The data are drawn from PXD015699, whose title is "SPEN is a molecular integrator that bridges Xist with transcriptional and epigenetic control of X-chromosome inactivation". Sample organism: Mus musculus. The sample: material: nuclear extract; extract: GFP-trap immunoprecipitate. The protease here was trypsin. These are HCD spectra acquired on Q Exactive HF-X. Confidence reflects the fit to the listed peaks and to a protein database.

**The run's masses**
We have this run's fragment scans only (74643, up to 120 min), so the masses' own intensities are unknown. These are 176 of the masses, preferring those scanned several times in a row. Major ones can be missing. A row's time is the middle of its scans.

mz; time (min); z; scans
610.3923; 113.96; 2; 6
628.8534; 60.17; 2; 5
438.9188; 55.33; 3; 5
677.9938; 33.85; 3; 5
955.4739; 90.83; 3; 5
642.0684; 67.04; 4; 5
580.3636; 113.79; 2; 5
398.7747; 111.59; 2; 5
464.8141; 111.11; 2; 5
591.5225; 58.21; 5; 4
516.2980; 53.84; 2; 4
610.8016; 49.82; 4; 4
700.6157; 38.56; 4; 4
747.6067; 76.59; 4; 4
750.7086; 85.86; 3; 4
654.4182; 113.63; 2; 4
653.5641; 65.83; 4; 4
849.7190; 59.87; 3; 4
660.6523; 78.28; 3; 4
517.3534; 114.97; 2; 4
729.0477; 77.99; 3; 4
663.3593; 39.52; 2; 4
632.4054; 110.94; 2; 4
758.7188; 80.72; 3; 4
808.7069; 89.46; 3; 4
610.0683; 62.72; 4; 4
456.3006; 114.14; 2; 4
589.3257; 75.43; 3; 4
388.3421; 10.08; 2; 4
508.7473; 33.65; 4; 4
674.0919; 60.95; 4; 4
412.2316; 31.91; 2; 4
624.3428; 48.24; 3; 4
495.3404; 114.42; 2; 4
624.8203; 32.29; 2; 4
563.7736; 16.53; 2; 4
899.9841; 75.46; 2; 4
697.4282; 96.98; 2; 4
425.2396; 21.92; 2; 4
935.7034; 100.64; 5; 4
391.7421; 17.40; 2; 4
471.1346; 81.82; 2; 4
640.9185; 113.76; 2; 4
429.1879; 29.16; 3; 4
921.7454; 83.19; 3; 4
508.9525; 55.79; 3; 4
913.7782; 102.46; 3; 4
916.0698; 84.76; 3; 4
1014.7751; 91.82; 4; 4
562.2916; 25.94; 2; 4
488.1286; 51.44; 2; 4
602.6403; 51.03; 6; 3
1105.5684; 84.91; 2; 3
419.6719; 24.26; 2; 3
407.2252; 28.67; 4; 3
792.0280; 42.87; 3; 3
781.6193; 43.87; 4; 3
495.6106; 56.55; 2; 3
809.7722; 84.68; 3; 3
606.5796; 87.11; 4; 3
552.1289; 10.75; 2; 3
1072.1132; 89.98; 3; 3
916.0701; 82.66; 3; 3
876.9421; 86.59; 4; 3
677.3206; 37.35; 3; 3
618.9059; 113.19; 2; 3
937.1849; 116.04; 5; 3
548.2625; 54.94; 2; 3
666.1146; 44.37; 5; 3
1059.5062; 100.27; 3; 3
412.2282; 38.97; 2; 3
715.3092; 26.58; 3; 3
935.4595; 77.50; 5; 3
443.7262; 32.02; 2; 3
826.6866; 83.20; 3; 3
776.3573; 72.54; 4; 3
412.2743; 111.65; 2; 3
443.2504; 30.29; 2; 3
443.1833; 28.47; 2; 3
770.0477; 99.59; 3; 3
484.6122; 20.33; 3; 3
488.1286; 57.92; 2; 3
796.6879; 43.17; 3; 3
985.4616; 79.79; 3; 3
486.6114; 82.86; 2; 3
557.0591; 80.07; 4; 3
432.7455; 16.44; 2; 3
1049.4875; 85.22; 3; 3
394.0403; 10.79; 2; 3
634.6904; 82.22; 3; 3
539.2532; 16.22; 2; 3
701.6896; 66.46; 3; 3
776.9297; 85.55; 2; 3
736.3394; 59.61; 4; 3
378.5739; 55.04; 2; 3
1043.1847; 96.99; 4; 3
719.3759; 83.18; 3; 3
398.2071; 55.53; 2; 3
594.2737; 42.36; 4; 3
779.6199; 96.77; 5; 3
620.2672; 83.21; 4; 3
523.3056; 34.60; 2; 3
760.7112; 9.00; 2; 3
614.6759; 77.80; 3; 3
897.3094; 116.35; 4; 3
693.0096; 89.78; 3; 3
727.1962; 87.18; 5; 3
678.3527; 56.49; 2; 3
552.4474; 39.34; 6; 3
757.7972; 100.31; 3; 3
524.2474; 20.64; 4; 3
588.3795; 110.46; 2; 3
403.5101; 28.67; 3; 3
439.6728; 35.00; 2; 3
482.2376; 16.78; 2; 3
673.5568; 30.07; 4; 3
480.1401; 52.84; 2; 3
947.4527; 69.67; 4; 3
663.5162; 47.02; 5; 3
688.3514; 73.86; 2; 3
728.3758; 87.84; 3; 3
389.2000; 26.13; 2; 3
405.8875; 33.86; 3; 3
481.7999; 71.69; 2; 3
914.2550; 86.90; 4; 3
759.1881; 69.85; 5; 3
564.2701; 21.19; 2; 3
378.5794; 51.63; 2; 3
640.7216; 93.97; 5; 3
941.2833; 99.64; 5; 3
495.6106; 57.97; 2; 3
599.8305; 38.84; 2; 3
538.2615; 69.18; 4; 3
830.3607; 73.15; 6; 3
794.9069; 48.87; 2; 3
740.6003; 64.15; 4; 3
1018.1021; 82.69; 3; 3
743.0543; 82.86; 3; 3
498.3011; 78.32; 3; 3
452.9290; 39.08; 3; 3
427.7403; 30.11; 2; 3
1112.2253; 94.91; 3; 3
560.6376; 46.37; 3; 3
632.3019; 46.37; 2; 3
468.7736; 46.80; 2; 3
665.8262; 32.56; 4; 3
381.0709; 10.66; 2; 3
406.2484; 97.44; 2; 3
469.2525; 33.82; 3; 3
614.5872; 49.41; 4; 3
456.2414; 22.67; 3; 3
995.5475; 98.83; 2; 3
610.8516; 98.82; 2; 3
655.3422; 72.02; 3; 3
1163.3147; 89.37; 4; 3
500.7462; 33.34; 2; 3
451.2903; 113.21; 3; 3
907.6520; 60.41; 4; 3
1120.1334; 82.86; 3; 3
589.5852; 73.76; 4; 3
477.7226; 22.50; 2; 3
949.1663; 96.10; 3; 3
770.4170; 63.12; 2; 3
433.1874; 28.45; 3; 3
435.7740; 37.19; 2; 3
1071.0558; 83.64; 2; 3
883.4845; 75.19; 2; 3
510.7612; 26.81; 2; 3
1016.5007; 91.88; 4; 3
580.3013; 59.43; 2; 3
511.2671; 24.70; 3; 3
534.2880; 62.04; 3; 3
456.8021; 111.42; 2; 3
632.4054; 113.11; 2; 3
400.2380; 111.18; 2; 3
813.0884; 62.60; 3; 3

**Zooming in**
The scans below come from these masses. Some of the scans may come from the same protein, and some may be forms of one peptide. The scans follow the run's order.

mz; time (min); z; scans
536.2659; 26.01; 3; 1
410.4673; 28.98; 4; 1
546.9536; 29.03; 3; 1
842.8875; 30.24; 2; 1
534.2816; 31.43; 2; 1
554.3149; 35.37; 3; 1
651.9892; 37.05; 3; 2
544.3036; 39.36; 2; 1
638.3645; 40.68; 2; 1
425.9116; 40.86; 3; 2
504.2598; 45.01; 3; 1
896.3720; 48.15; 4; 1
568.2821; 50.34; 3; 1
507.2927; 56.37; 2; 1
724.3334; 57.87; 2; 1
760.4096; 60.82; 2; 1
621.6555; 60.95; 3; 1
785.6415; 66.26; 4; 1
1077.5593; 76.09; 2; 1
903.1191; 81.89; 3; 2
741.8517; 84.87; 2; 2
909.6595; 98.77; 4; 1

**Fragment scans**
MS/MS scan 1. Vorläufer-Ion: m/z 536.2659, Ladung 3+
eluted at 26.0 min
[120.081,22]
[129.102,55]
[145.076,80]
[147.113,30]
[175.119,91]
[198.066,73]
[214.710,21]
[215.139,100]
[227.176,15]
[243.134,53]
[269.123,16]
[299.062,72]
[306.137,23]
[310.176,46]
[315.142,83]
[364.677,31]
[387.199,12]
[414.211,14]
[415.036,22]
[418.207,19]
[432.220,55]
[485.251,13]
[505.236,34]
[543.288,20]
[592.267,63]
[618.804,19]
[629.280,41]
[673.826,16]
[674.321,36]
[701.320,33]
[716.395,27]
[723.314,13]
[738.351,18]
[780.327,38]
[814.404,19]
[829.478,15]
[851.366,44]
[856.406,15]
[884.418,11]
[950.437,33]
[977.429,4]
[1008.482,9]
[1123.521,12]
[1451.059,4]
Labelled peaks:
m/z 147.113: y1+
m/z 485.251: y4+
m/z 701.320: y6+
m/z 814.404: y7+
m/z 1008.482: y9+
m/z 1123.521: y10+
m/z 618.804: y11++
m/z 243.134: b2+
m/z 129.102: y1-H2O+
m/z 673.826: y12-H2O++
m/z 674.321: y12-NH3++
m/z 738.351: y13-H2O++
m/z 215.139: a2+
What it could be:
- LEQIDGHISEHNSK | 0.99
Protein: Structural maintenance of chromosomes protein 4 (Smc4, Q8CG47)

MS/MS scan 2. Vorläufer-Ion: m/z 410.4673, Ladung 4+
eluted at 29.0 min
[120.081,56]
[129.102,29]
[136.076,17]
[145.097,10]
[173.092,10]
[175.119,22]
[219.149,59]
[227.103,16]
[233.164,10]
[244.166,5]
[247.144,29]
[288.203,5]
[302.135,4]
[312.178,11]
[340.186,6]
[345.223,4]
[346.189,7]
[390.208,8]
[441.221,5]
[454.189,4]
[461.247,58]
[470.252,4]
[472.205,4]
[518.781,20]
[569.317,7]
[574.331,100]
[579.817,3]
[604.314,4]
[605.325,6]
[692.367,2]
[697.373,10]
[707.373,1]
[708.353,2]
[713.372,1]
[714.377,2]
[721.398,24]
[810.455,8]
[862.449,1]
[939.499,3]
Labelled peaks:
m/z 175.119: y1+
m/z 312.178: y2+
m/z 441.221: y3+
m/z 569.317: y4+
m/z 697.373: y5+
m/z 810.455: y6+
m/z 939.499: y7+
m/z 470.252: y7++
m/z 518.781: y8++
m/z 346.189: y8+++
m/z 173.092: b2+
m/z 302.135: b3+
m/z 340.186: y5-H2O++
m/z 461.247: y7-H2O++
m/z 472.205: b5-H2O+
m/z 145.097: a2+
What it could be:
- TAETSLPEIQKEHR | 0.99
Protein: Structural maintenance of chromosomes protein 4 (Smc4, Q8CG47)

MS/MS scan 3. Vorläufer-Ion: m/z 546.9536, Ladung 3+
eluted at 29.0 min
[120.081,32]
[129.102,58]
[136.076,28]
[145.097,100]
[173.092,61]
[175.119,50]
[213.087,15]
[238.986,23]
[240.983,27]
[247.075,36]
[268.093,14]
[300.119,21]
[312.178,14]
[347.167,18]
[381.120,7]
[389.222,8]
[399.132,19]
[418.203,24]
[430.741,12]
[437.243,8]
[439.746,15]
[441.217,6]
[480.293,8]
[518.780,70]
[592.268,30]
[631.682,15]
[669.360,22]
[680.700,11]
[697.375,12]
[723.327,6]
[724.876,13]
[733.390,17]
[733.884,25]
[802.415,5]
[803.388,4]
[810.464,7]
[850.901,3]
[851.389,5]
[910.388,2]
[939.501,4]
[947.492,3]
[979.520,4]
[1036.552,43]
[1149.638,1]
Same neutral mass as scan 2, in a different charge state and at about the same time. The peaks in common include that scan's b2+, y1+, y2+, y3+, y5+, y6+, y7+ and y8++.
Labelled peaks:
m/z 175.119: y1+
m/z 312.178: y2+
m/z 441.217: y3+
m/z 697.375: y5+
m/z 810.464: y6+
m/z 939.501: y7+
m/z 1036.552: y8+
m/z 518.780: y8++
m/z 1149.638: y9+
m/z 669.360: y11++
m/z 733.884: y12++
m/z 173.092: b2+
m/z 724.876: y12-H2O++
m/z 145.097: a2+
What it could be:
- TAETSLPEIQKEHR | 0.99
Protein: Structural maintenance of chromosomes protein 4 (Smc4, Q8CG47)

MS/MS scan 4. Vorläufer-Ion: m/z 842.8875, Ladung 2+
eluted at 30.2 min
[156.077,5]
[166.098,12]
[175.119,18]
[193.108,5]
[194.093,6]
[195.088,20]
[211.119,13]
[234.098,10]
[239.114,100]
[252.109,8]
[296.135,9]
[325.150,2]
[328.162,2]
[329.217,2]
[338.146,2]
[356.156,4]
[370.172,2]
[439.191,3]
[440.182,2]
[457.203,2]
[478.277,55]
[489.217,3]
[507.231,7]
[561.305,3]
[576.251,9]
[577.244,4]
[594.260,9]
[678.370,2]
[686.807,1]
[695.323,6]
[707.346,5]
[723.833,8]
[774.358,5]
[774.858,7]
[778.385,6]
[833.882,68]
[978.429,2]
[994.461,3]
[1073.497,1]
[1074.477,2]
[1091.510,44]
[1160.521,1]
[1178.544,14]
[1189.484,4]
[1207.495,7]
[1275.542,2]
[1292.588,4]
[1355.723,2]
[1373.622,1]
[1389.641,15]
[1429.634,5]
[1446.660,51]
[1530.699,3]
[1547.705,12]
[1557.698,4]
Labelled peaks:
m/z 175.119: y1+
m/z 478.277: y4+
m/z 707.346: y6+
m/z 778.385: y7+
m/z 994.461: y9+
m/z 1091.510: y10+
m/z 1178.544: y11+
m/z 1292.588: y12+
m/z 1389.641: y13+
m/z 695.323: y13++
m/z 1446.660: y14+
m/z 723.833: y14++
m/z 1547.705: y15+
m/z 774.358: y15++
m/z 239.114: b2+
m/z 296.135: b3+
m/z 507.231: b5+
m/z 594.260: b6+
m/z 978.429: b10+
m/z 1207.495: b12+
m/z 1073.497: y10-H2O+
m/z 686.807: y13-NH3++
m/z 1429.634: y14-NH3+
m/z 489.217: b5-H2O+
m/z 576.251: b6-H2O+
m/z 1189.484: b12-H2O+
m/z 211.119: a2+
m/z 833.882: prec-H2O++
m/z 356.156: int(GPNS)
m/z 370.172: int(TGPN)
m/z 774.858: y15++ isotope
What it could be:
- HTGPNSPDTANDGFVR | 0.99
Protein: Heterogeneous nuclear ribonucleoprotein H (Hnrnph1, O35737) (or a close relative)

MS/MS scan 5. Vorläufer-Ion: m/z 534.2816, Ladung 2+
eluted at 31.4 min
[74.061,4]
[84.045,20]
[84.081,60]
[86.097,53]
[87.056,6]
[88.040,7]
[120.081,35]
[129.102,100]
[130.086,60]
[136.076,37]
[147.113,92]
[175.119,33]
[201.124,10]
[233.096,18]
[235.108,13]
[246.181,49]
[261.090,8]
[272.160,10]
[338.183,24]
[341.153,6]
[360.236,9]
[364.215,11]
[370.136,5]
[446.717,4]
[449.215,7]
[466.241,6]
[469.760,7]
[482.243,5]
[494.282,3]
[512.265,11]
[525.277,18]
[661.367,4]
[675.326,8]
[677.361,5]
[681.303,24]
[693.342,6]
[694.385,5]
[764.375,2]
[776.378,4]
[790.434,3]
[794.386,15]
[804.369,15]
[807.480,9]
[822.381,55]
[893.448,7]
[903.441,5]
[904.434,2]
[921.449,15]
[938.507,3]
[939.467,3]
Labelled peaks:
m/z 147.113: y1+
m/z 246.181: y2+
m/z 694.385: y5+
m/z 807.480: y6+
m/z 938.507: y7+
m/z 469.760: y7++
m/z 261.090: b2+
m/z 693.342: b5+
m/z 822.381: b6+
m/z 921.449: b7+
m/z 129.102: y1-H2O+
m/z 130.086: y1-NH3+
m/z 677.361: y5-NH3+
m/z 512.265: b4-H2O+
m/z 675.326: b5-H2O+
m/z 804.369: b6-H2O+
m/z 903.441: b7-H2O+
m/z 233.096: a2+
m/z 794.386: a6+
m/z 893.448: a7+
m/z 525.277: prec-H2O++
m/z 449.215: int(RYE)
m/z 84.045: imm E-H2O
m/z 84.081: imm K-NH3
m/z 86.097: imm L/I
m/z 136.076: imm Y
What it could be:
- EMIRYEVK | 0.99
Protein: DNA (cytosine-5)-methyltransferase 3-like (Dnmt3l, Q9CWR8)

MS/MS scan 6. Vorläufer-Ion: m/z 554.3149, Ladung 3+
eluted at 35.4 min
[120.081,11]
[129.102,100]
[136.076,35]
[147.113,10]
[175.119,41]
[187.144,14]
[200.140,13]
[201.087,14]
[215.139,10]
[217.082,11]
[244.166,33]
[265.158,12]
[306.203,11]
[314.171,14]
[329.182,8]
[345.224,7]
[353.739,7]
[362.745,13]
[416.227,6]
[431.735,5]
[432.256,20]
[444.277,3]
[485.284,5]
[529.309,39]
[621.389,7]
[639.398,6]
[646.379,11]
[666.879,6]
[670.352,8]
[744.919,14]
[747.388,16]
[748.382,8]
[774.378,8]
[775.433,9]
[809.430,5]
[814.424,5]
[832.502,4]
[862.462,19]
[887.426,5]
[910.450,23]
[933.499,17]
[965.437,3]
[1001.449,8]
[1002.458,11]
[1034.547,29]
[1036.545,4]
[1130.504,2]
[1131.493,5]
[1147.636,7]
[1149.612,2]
Labelled peaks:
m/z 175.119: y1+
m/z 432.256: y3+
m/z 775.433: y6+
m/z 862.462: y7+
m/z 431.735: y7++
m/z 933.499: y8+
m/z 1034.547: y9+
m/z 1147.636: y10+
m/z 200.140: b2+
m/z 329.182: b3+
m/z 314.171: int(EAL)
What it could be:
- AKEALITASETLKER at M+1 | 0.99
Protein: Structural maintenance of chromosomes protein 4 (Smc4, Q8CG47)

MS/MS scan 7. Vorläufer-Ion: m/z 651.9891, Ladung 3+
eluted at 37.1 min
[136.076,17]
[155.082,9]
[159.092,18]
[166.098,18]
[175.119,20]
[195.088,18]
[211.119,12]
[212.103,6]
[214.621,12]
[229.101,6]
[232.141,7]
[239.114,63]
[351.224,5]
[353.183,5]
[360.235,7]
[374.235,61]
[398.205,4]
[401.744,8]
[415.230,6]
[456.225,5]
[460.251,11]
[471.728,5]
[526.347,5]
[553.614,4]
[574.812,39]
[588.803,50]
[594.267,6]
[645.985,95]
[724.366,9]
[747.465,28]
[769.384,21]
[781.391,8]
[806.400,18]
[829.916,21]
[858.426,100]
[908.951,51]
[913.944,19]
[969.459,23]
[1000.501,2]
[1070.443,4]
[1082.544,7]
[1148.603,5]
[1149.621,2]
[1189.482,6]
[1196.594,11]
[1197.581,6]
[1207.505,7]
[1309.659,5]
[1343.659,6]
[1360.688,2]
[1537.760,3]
Relative to scan 4, this peptide measures about 269.19 Da heavier. Recurring here: scan 4's b2+, b6+, b12+ and y1+. Shifted by that mass, divided by the ion's charge: that scan's y4+ to 747.465 (y6+ here), y10+ to 1360.688 (y12+ here), y13++ to 829.916 (y15++ here), y14++ to 858.426 (y16++ here), y15++ to 908.951 (y17++ here).
Labelled peaks:
m/z 175.119: y1+
m/z 747.465: y6+
m/z 374.235: y6++
m/z 574.812: y10++
m/z 1360.688: y12+
m/z 724.366: y13++
m/z 781.391: y14++
m/z 829.916: y15++
m/z 553.614: y15+++
m/z 858.426: y16++
m/z 908.951: y17++
m/z 239.114: b2+
m/z 594.267: b6+
m/z 1207.505: b12+
m/z 526.347: y4-NH3+
m/z 1343.659: y12-NH3+
m/z 1189.482: b12-H2O+
m/z 211.119: a2+
m/z 645.985: prec-H2O+++
m/z 155.082: int(GP)
m/z 212.103: int(PN)
What it could be:
- HTGPNSPDTANDGFVRLR | 0.99
Protein: Heterogeneous nuclear ribonucleoprotein H (Hnrnph1, O35737) (or a close relative)

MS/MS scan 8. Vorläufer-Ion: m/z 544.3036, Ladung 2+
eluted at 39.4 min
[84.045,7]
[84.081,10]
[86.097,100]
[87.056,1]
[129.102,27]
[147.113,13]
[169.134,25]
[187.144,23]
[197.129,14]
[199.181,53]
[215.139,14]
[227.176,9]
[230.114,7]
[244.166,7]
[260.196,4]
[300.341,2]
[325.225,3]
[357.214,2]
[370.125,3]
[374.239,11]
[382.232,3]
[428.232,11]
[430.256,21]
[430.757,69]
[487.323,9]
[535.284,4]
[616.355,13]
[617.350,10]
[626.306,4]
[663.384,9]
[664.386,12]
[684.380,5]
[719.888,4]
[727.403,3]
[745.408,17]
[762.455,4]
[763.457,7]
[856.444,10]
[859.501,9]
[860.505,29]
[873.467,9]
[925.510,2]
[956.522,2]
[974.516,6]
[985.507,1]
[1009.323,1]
Labelled peaks:
m/z 147.113: y1+
m/z 260.196: y2+
m/z 374.239: y3+
m/z 487.323: y4+
m/z 244.166: y4++
m/z 616.355: y5+
m/z 745.408: y6+
m/z 873.467: y7+
m/z 974.516: y8+
m/z 215.139: b2+
m/z 129.102: y1-H2O+
m/z 357.214: y3-NH3+
m/z 727.403: y6-H2O+
m/z 856.444: y7-NH3+
m/z 428.232: y7-H2O++
m/z 197.129: b2-H2O+
m/z 187.144: a2+
m/z 230.114: int(TQ)
m/z 84.045: imm E-H2O
m/z 84.081: imm K-NH3
m/z 86.097: imm L/I
m/z 87.056: imm N
What it could be:
- LTQEEINLK | 0.99
Protein: Structural maintenance of chromosomes protein 4 (Smc4, Q8CG47)

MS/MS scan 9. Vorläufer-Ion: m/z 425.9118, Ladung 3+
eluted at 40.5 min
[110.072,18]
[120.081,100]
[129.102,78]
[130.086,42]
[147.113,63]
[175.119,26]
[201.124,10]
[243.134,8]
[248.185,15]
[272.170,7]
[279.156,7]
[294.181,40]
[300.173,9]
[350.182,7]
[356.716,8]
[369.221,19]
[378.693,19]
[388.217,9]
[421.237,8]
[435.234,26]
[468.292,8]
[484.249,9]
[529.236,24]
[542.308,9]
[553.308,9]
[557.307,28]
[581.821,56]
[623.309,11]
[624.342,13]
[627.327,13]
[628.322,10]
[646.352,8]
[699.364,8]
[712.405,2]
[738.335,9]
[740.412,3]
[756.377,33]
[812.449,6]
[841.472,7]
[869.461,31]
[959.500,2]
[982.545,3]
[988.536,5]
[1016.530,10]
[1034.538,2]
Labelled peaks:
m/z 147.113: y1+
m/z 294.181: y2+
m/z 812.449: y6+
m/z 553.308: y8++
m/z 581.821: y9++
m/z 388.217: y9+++
m/z 627.327: b5+
m/z 740.412: b6+
m/z 869.461: b7+
m/z 435.234: b7++
m/z 982.545: b8+
m/z 129.102: y1-H2O+
m/z 130.086: y1-NH3+
m/z 243.134: int(IE)
m/z 110.072: imm H
m/z 120.081: imm F
What it could be:
- IGHRYIEIFK | 0.99
Protein: Heterogeneous nuclear ribonucleoprotein H (Hnrnph1, O35737) (or a close relative)

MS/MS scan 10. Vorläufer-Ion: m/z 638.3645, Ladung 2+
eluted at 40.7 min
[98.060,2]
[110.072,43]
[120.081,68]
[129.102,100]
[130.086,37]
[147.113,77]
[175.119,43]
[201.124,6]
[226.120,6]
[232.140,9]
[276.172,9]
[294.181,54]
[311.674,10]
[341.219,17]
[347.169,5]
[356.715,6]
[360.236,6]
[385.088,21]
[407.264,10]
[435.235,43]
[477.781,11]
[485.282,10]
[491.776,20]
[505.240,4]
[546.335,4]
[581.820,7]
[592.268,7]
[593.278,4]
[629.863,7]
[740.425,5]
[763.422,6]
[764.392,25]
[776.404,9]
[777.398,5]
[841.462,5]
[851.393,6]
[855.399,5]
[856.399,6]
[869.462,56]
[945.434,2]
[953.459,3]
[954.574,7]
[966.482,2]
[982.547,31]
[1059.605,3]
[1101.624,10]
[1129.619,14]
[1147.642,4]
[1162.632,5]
Same neutral mass as scan 9, at another charge and at about the same time. The peaks in common include that scan's b6+, b7+, b7++, b8+, y1+, y2+ and y9++.
Labelled peaks:
m/z 147.113: y1+
m/z 294.181: y2+
m/z 407.264: y3+
m/z 1162.632: y9+
m/z 581.820: y9++
m/z 740.425: b6+
m/z 869.462: b7+
m/z 435.235: b7++
m/z 982.547: b8+
m/z 491.776: b8++
m/z 1129.619: b9+
m/z 129.102: y1-H2O+
m/z 130.086: y1-NH3+
m/z 276.172: y2-H2O+
m/z 1101.624: a9+
m/z 110.072: imm H
m/z 120.081: imm F
What it could be:
- IGHRYIEIFK | 0.98
Protein: Heterogeneous nuclear ribonucleoprotein H (Hnrnph1, O35737) (or a close relative)

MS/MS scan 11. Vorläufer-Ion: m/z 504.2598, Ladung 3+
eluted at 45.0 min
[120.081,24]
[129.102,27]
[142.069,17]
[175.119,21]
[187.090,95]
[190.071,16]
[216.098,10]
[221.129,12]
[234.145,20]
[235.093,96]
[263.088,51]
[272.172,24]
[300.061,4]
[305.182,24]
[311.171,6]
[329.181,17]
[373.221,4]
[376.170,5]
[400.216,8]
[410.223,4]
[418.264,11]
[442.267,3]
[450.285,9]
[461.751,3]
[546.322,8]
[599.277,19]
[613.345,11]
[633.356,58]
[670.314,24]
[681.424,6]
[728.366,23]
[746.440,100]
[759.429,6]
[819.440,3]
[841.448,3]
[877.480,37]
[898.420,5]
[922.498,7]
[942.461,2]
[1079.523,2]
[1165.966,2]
Labelled peaks:
m/z 175.119: y1+
m/z 450.285: y3+
m/z 613.345: y4+
m/z 728.366: y5+
m/z 841.448: y6+
m/z 599.277: b5+
m/z 670.314: b6+
m/z 898.420: b8+
m/z 120.081: imm F
What it could be:
- TRPEDAIDYFKR | 0.99
Protein: 28S rRNA (cytosine-C(5))-methyltransferase (Nsun5, Q8K4F6)

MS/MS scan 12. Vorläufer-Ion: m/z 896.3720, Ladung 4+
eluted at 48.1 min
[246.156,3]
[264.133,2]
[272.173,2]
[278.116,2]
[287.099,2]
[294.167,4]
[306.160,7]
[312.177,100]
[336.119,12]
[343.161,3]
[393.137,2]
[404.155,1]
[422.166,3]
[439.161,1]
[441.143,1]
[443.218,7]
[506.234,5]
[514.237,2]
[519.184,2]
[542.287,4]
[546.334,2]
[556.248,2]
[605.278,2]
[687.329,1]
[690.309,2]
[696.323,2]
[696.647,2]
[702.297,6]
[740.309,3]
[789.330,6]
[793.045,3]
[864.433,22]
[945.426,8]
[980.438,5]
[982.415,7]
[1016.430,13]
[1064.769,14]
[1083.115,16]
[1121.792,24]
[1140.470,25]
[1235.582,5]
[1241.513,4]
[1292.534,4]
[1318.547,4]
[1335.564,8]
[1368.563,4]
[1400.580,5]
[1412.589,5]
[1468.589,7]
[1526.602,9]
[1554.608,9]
Labelled peaks:
m/z 306.160: y2+
m/z 443.218: y3+
m/z 542.287: y4+
m/z 343.161: b3+
m/z 556.248: y10-NH3++
What it could be:
- DLNYCFSGM[Oxidation]SDHRYGDGGSTFQSTTGHCVHMR | 0.60
- anything else | 0.40
Protein: Heterogeneous nuclear ribonucleoprotein H (Hnrnph1, O35737), if the peptide is right

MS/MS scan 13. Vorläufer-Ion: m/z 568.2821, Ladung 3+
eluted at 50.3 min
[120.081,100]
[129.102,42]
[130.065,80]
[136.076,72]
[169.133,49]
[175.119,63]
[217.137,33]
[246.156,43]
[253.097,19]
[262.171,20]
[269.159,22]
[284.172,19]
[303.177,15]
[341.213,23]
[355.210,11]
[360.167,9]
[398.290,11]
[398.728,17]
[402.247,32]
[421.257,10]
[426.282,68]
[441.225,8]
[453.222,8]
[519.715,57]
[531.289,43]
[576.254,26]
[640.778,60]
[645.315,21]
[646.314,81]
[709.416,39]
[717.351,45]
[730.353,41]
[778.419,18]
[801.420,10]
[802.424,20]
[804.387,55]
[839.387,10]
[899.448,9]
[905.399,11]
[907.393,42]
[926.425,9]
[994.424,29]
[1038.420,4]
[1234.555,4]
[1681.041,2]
Labelled peaks:
m/z 175.119: y1+
m/z 303.177: y2+
m/z 402.247: y3+
m/z 531.289: y4+
m/z 646.314: y5+
m/z 717.351: y6+
m/z 804.387: y7+
m/z 907.393: y8+
m/z 994.424: y9+
m/z 426.282: b4+
m/z 262.171: b5++
m/z 709.416: b6+
m/z 355.210: b6++
m/z 398.728: b7++
m/z 899.448: b8+
m/z 120.081: b2-NH3++
m/z 441.225: b8-H2O++
m/z 398.290: a4+
What it could be:
- VRGLPWSCSADEVQR | 0.99
Protein: Heterogeneous nuclear ribonucleoprotein H (Hnrnph1, O35737)

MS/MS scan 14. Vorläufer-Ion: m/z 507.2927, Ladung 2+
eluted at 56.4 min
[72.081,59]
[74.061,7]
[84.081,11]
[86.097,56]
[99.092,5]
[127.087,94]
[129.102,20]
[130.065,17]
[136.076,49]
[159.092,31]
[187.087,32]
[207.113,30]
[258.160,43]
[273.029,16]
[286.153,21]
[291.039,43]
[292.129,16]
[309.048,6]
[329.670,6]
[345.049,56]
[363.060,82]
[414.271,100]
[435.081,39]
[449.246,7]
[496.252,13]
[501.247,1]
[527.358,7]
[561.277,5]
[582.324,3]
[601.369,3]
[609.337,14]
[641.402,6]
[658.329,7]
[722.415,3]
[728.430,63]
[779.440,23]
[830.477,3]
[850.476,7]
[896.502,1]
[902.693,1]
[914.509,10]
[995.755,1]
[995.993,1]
Labelled peaks:
m/z 414.271: y4+
m/z 527.358: y5+
m/z 641.402: y6+
m/z 728.430: y7+
m/z 914.509: y8+
m/z 286.153: b2+
m/z 129.102: y1-H2O+
m/z 896.502: y8-H2O+
m/z 449.246: y8-NH3++
m/z 258.160: a2+
m/z 501.247: int(WSNI)
m/z 72.081: imm V
m/z 84.081: imm K-NH3
m/z 86.097: imm L/I
m/z 159.092: imm W
What it could be:
- VWSNIPGLK | 0.99
Protein: DNA (cytosine-5)-methyltransferase 3-like (Dnmt3l, Q9CWR8)
Probable co-eluting peptide: YAGLLFSSR [z=2] - b3+ 292.129, y4+ 496.252, y5+ 609.337, y6+ 722.415, y7+ 779.440, y8+ 850.476

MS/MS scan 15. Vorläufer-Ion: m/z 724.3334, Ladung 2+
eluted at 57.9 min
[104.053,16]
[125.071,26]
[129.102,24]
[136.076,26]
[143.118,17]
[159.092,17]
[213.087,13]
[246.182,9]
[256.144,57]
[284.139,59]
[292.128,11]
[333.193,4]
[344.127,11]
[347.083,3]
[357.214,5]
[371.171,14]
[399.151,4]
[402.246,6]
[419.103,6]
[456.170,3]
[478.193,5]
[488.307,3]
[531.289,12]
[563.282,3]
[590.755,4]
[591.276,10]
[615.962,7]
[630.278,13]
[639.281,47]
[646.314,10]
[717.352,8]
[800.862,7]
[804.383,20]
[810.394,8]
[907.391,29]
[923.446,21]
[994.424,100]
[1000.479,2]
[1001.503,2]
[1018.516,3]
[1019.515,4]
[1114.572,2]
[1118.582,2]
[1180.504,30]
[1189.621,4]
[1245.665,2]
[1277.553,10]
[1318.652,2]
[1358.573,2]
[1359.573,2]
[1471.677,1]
Relative to scan 13, the neutral mass is about 255.17 Da lighter. Recurring here: that scan's y3+, y4+, y5+, y6+, y7+, y8+ and y9+.
Labelled peaks:
m/z 402.246: y3+
m/z 531.289: y4+
m/z 646.314: y5+
m/z 717.352: y6+
m/z 804.383: y7+
m/z 907.391: y8+
m/z 994.424: y9+
m/z 1180.504: y10+
m/z 590.755: y10++
m/z 1277.553: y11+
m/z 639.281: y11++
m/z 630.278: y11-H2O++
m/z 143.118: a2+
m/z 256.144: int(PW-CO)
m/z 284.139: int(PW)
m/z 371.171: int(PWS)
m/z 159.092: imm W
What it could be:
- GLPWSCSADEVQR | 0.99
Protein: Heterogeneous nuclear ribonucleoprotein H (Hnrnph1, O35737)

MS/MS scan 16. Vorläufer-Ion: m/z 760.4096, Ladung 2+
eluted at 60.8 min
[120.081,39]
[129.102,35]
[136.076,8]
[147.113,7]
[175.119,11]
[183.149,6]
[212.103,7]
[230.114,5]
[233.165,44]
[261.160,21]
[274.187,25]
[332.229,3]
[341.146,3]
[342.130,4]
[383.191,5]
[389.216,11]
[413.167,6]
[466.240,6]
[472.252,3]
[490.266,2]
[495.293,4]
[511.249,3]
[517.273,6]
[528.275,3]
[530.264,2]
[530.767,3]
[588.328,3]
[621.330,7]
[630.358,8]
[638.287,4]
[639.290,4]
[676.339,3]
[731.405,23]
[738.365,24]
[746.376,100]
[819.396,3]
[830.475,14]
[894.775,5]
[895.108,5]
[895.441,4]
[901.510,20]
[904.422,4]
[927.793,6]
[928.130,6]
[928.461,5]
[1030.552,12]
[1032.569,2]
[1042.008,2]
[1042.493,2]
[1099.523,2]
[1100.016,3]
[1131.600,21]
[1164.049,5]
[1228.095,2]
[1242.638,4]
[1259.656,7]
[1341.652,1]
Labelled peaks:
m/z 175.119: y1+
m/z 274.187: y2+
m/z 517.273: y4+
m/z 630.358: y5+
m/z 731.405: y6+
m/z 830.475: y7+
m/z 901.510: y8+
m/z 1030.552: y9+
m/z 1259.656: y11+
m/z 261.160: b2+
m/z 389.216: b3+
m/z 490.266: b4+
m/z 1131.600: b10+
m/z 1242.638: y11-NH3+
m/z 621.330: y11-H2O++
m/z 472.252: b4-H2O+
m/z 233.165: a2+
m/z 212.103: int(QT-H2O)
m/z 230.114: int(QT)
m/z 120.081: imm F
What it could be:
- FLQTEAVTLQDVR | 0.99
Protein: DNA (cytosine-5)-methyltransferase 3-like (Dnmt3l, Q9CWR8)

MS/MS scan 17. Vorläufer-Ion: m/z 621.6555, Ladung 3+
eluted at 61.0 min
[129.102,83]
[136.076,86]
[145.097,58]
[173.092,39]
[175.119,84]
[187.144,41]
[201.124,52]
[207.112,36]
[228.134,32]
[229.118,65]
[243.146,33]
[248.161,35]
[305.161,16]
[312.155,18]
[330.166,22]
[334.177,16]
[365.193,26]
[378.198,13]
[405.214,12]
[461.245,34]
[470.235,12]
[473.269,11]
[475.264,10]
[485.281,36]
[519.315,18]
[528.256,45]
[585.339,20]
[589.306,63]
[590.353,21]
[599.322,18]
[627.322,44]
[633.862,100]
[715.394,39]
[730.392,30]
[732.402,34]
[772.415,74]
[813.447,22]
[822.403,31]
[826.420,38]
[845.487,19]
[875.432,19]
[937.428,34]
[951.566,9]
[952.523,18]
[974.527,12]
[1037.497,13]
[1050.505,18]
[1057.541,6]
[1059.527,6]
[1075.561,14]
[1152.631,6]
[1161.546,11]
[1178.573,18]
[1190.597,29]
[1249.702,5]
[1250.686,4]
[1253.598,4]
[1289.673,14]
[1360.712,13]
Labelled peaks:
m/z 248.161: y2+
m/z 519.315: y5+
m/z 590.353: y6+
m/z 822.403: y8+
m/z 937.428: y9+
m/z 1050.505: y10+
m/z 1178.573: y11+
m/z 875.432: y16++
m/z 229.118: b2+
m/z 330.166: b3+
m/z 813.447: b7+
m/z 129.102: y1-H2O+
m/z 1161.546: y11-NH3+
m/z 312.155: b3-H2O+
m/z 201.124: a2+
What it could be:
- LDTINKQLDECASAITK | 0.99
Protein: Structural maintenance of chromosomes protein 4 (Smc4, Q8CG47)
Probable co-eluting peptide: HNIYVQAINYPTVPRGEELLR [z=4] - y1+ 175.119, b3+ 365.193, b4+ 528.256, b5+ 627.322, b7+ 826.420

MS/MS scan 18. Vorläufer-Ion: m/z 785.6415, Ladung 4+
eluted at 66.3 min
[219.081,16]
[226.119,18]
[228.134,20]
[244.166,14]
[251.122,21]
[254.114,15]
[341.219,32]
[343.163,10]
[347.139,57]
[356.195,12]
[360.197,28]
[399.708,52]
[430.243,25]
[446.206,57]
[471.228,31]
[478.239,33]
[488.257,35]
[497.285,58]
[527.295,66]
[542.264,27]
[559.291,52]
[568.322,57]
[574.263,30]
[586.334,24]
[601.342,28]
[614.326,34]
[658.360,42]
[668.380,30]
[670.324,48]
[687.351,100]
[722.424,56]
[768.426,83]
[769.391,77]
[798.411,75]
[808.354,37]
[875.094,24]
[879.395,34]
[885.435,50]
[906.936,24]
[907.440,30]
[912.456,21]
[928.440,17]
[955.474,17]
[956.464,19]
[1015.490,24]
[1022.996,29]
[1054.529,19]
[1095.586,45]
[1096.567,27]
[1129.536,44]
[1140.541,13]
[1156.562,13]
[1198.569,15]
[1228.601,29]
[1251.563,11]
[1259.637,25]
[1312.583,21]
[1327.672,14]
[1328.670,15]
Labelled peaks:
m/z 430.243: y4+
m/z 527.295: y5+
m/z 614.326: y6+
m/z 798.411: y8+
m/z 399.708: y8++
m/z 885.435: y9+
m/z 1095.586: y11+
m/z 906.936: y17++
m/z 956.464: y18++
m/z 1156.562: y22++
m/z 343.163: b4+
m/z 1129.536: b11+
m/z 1228.601: b12+
m/z 1327.672: b13+
m/z 1022.996: b19++
m/z 1054.529: y20-H2O++
m/z 254.114: b3-H2O+
m/z 347.139: int(DCK)
m/z 907.440: y17++ isotope
m/z 1328.670: b13+ isotope
What it could be:
- SSPALKEDSVDVVLEDCKEPLSPSSPPTGR | 0.90
Protein: DNA (cytosine-5)-methyltransferase 3-like (Dnmt3l, Q9CWR8)

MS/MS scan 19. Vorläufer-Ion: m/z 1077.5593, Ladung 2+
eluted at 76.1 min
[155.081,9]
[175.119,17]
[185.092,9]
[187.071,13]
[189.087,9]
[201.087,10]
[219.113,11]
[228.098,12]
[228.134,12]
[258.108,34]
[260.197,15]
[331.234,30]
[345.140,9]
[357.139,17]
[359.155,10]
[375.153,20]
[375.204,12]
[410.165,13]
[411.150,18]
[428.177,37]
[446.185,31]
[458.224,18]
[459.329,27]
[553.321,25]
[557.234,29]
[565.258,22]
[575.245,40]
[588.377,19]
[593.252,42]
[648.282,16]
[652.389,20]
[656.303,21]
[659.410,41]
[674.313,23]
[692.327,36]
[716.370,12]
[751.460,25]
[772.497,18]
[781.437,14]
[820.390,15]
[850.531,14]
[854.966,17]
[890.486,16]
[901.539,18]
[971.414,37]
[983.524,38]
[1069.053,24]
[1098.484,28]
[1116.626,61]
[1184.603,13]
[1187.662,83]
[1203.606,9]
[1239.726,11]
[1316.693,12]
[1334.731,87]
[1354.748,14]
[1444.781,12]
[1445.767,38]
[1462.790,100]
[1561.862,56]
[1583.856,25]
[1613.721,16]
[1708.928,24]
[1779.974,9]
Labelled peaks:
m/z 260.197: y2+
m/z 331.234: y3+
m/z 459.329: y4+
m/z 588.377: y5+
m/z 659.410: y6+
m/z 772.497: y7+
m/z 901.539: y8+
m/z 1116.626: y10+
m/z 1187.662: y11+
m/z 1334.731: y12+
m/z 1462.790: y13+
m/z 1561.862: y14+
m/z 781.437: y14++
m/z 1708.928: y15+
m/z 854.966: y15++
m/z 1779.974: y16+
m/z 890.486: y16++
m/z 983.524: y18++
m/z 189.087: b2+
m/z 375.153: b4+
m/z 446.185: b5+
m/z 593.252: b6+
m/z 692.327: b7+
m/z 820.390: b8+
m/z 1444.781: y13-H2O+
m/z 1445.767: y13-NH3+
m/z 228.098: b3-H2O+
m/z 357.139: b4-H2O+
m/z 428.177: b5-H2O+
m/z 575.245: b6-H2O+
m/z 674.313: b7-H2O+
m/z 565.258: a6+
m/z 1069.053: prec-NH3++
m/z 187.071: int(GE)
m/z 201.087: int(EA)
m/z 219.113: int(AF)
m/z 228.134: int(VQ)
m/z 258.108: int(QE)
m/z 345.140: int(SQE)
m/z 359.155: int(TGEA)
m/z 375.204: int(FVQ)
m/z 458.224: int(SQEI)
What it could be:
- STGEAFVQFASQEIAEKALK | 0.99
Protein: Heterogeneous nuclear ribonucleoprotein H (Hnrnph1, O35737) (or a close relative)

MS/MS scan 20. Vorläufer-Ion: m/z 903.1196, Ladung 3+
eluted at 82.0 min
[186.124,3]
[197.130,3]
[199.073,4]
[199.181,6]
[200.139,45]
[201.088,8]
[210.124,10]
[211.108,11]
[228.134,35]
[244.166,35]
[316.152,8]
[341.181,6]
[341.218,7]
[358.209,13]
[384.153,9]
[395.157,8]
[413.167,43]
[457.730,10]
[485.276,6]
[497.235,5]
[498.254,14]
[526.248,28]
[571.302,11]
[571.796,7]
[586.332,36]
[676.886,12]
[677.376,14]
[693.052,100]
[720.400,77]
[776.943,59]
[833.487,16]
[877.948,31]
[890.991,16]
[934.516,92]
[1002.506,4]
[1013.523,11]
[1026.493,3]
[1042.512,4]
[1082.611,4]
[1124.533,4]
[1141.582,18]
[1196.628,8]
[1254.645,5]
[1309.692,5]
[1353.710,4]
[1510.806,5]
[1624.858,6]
Labelled peaks:
m/z 244.166: y2+
m/z 358.209: y3+
m/z 201.088: b2+
m/z 571.302: b10++
m/z 1624.858: b14+
m/z 1002.506: b17++
m/z 341.181: y3-NH3+
What it could be:
- AERQQLSLQSELQIYESLCENPK at M+1 | 0.65
- QVPRVSDDVYRNHVAGQMLHGGGSK | 0.10
- anything else | 0.25
Protein: Myomegalin (Pde4dip, Q80YT7), if the peptide is right

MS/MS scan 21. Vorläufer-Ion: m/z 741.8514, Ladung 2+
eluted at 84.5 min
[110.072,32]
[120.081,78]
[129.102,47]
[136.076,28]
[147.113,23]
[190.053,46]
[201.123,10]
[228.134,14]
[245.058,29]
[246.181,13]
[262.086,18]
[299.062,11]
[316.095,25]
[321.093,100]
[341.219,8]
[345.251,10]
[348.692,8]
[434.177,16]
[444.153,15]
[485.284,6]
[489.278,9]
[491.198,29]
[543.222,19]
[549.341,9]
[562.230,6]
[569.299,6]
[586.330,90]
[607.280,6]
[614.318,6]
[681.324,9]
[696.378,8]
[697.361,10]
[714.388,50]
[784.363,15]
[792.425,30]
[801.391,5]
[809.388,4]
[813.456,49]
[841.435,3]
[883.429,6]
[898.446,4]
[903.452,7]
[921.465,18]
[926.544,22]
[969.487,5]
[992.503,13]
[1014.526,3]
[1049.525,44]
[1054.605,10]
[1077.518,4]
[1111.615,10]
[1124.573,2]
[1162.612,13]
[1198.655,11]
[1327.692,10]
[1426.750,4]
Labelled peaks:
m/z 147.113: y1+
m/z 246.181: y2+
m/z 345.251: y3+
m/z 549.341: y5+
m/z 792.425: y8+
m/z 921.465: y9+
m/z 992.503: y10+
m/z 1049.525: y11+
m/z 1162.612: y12+
m/z 190.053: b1+
m/z 321.093: b2+
m/z 434.177: b3+
m/z 491.198: b4+
m/z 562.230: b5+
m/z 129.102: y1-H2O+
m/z 903.452: y9-H2O+
m/z 120.081: imm F
What it could be:
- [Acetyl]-M[Oxidation]MLGAEGGEGFVVK | 0.90
- [Acetyl]-MM[Oxidation]LGAEGGEGFVVK | 0.05
Protein: Heterogeneous nuclear ribonucleoprotein H (Hnrnph1, O35737)

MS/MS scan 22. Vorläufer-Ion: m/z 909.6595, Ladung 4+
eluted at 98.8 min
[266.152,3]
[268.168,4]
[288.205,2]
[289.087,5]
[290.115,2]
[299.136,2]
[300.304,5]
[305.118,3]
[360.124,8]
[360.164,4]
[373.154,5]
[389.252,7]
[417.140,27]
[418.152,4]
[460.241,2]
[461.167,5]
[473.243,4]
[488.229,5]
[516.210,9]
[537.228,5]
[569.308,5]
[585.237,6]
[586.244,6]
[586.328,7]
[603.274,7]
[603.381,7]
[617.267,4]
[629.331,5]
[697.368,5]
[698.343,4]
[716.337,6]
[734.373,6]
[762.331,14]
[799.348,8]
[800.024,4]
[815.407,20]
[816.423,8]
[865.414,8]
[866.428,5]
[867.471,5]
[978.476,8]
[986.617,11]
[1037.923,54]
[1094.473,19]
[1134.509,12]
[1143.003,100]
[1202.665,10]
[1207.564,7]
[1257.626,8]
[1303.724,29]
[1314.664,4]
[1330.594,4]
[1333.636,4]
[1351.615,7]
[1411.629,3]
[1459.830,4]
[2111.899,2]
Labelled peaks:
m/z 734.373: y5+
m/z 865.414: y6+
m/z 1037.923: y17++
m/z 1094.473: y18++
m/z 1143.003: y19++
m/z 762.331: y19+++
m/z 488.229: b4+
m/z 716.337: b6+
m/z 815.407: b7+
m/z 978.476: b8+
m/z 1351.615: b12+
m/z 585.237: b5-H2O+
m/z 698.343: b6-H2O+
m/z 1333.636: b12-H2O+
m/z 268.168: int(PLG)
What it could be:
- WGPFDLVYGSTQPLGS[Dehydrated]SCDRCP[Oxidation]GWYMFQFHR | 0.25
- anything else | 0.75
Protein: DNA (cytosine-5)-methyltransferase 3-like (Dnmt3l, Q9CWR8), if the peptide is right

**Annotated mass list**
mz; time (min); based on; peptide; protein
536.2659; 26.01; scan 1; LEQIDGHISEHNSK; Smc4
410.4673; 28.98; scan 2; TAETSLPEIQKEHR; Smc4
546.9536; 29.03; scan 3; TAETSLPEIQKEHR; Smc4
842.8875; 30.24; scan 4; HTGPNSPDTANDGFVR; Hnrnph1 (or a close relative)
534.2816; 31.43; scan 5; EMIRYEVK; Dnmt3l
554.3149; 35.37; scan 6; AKEALITASETLKER at M+1; Smc4
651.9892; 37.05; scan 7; HTGPNSPDTANDGFVRLR; Hnrnph1 (or a close relative)
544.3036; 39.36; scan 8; LTQEEINLK; Smc4
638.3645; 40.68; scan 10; IGHRYIEIFK; Hnrnph1 (or a close relative)
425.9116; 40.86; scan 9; IGHRYIEIFK; Hnrnph1 (or a close relative)
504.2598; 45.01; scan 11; TRPEDAIDYFKR; Nsun5
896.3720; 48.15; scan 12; DLNYCFSGM[Oxidation]SDHRYGDGGSTFQSTTGHCVHMR (uncertain); Hnrnph1, if the peptide is right
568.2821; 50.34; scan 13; VRGLPWSCSADEVQR; Hnrnph1
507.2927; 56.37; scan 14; VWSNIPGLK; Dnmt3l
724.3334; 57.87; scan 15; GLPWSCSADEVQR; Hnrnph1
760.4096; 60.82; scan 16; FLQTEAVTLQDVR; Dnmt3l
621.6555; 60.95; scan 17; LDTINKQLDECASAITK; Smc4
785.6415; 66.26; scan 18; SSPALKEDSVDVVLEDCKEPLSPSSPPTGR; Dnmt3l
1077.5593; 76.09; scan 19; STGEAFVQFASQEIAEKALK; Hnrnph1 (or a close relative)
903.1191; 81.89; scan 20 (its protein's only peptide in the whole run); AERQQLSLQSELQIYESLCENPK at M+1 (uncertain); Pde4dip, if the peptide is right (rests on one peptide)
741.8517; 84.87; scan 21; [Acetyl]-M[Oxidation]MLGAEGGEGFVVK (site uncertain); Hnrnph1
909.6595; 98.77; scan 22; WGPFDLVYGSTQPLGS[Dehydrated]SCDRCP[Oxidation]GWYMFQFHR (only a guess); Dnmt3l, if the peptide is right

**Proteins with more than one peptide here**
- Scans 1, 2, 3, 6, 8 and 17: 5 peptides of Structural maintenance of chromosomes protein 4 (Smc4, Q8CG47). These scans cover residues 521-535, 563-571, 904-920, 976-989 and 1016-1029 of its 1286 residues.
- Scans 4, 7, 9, 10, 13, 15, 19 and 21: 7 peptides of Heterogeneous nuclear ribonucleoprotein H (Hnrnph1, O35737). These scans cover residues 1-29, 99-116, 151-170 and 176-185 of its 449 residues. 4 of the peptides could also come from a close relative. Scan 12 may belong here too.
- Scans 5, 14, 16 and 18: 4 peptides of DNA (cytosine-5)-methyltransferase 3-like (Dnmt3l, Q9CWR8). These scans cover residues 40-77, 337-349 and 359-367 of its 421 residues. Scan 22 may belong here too.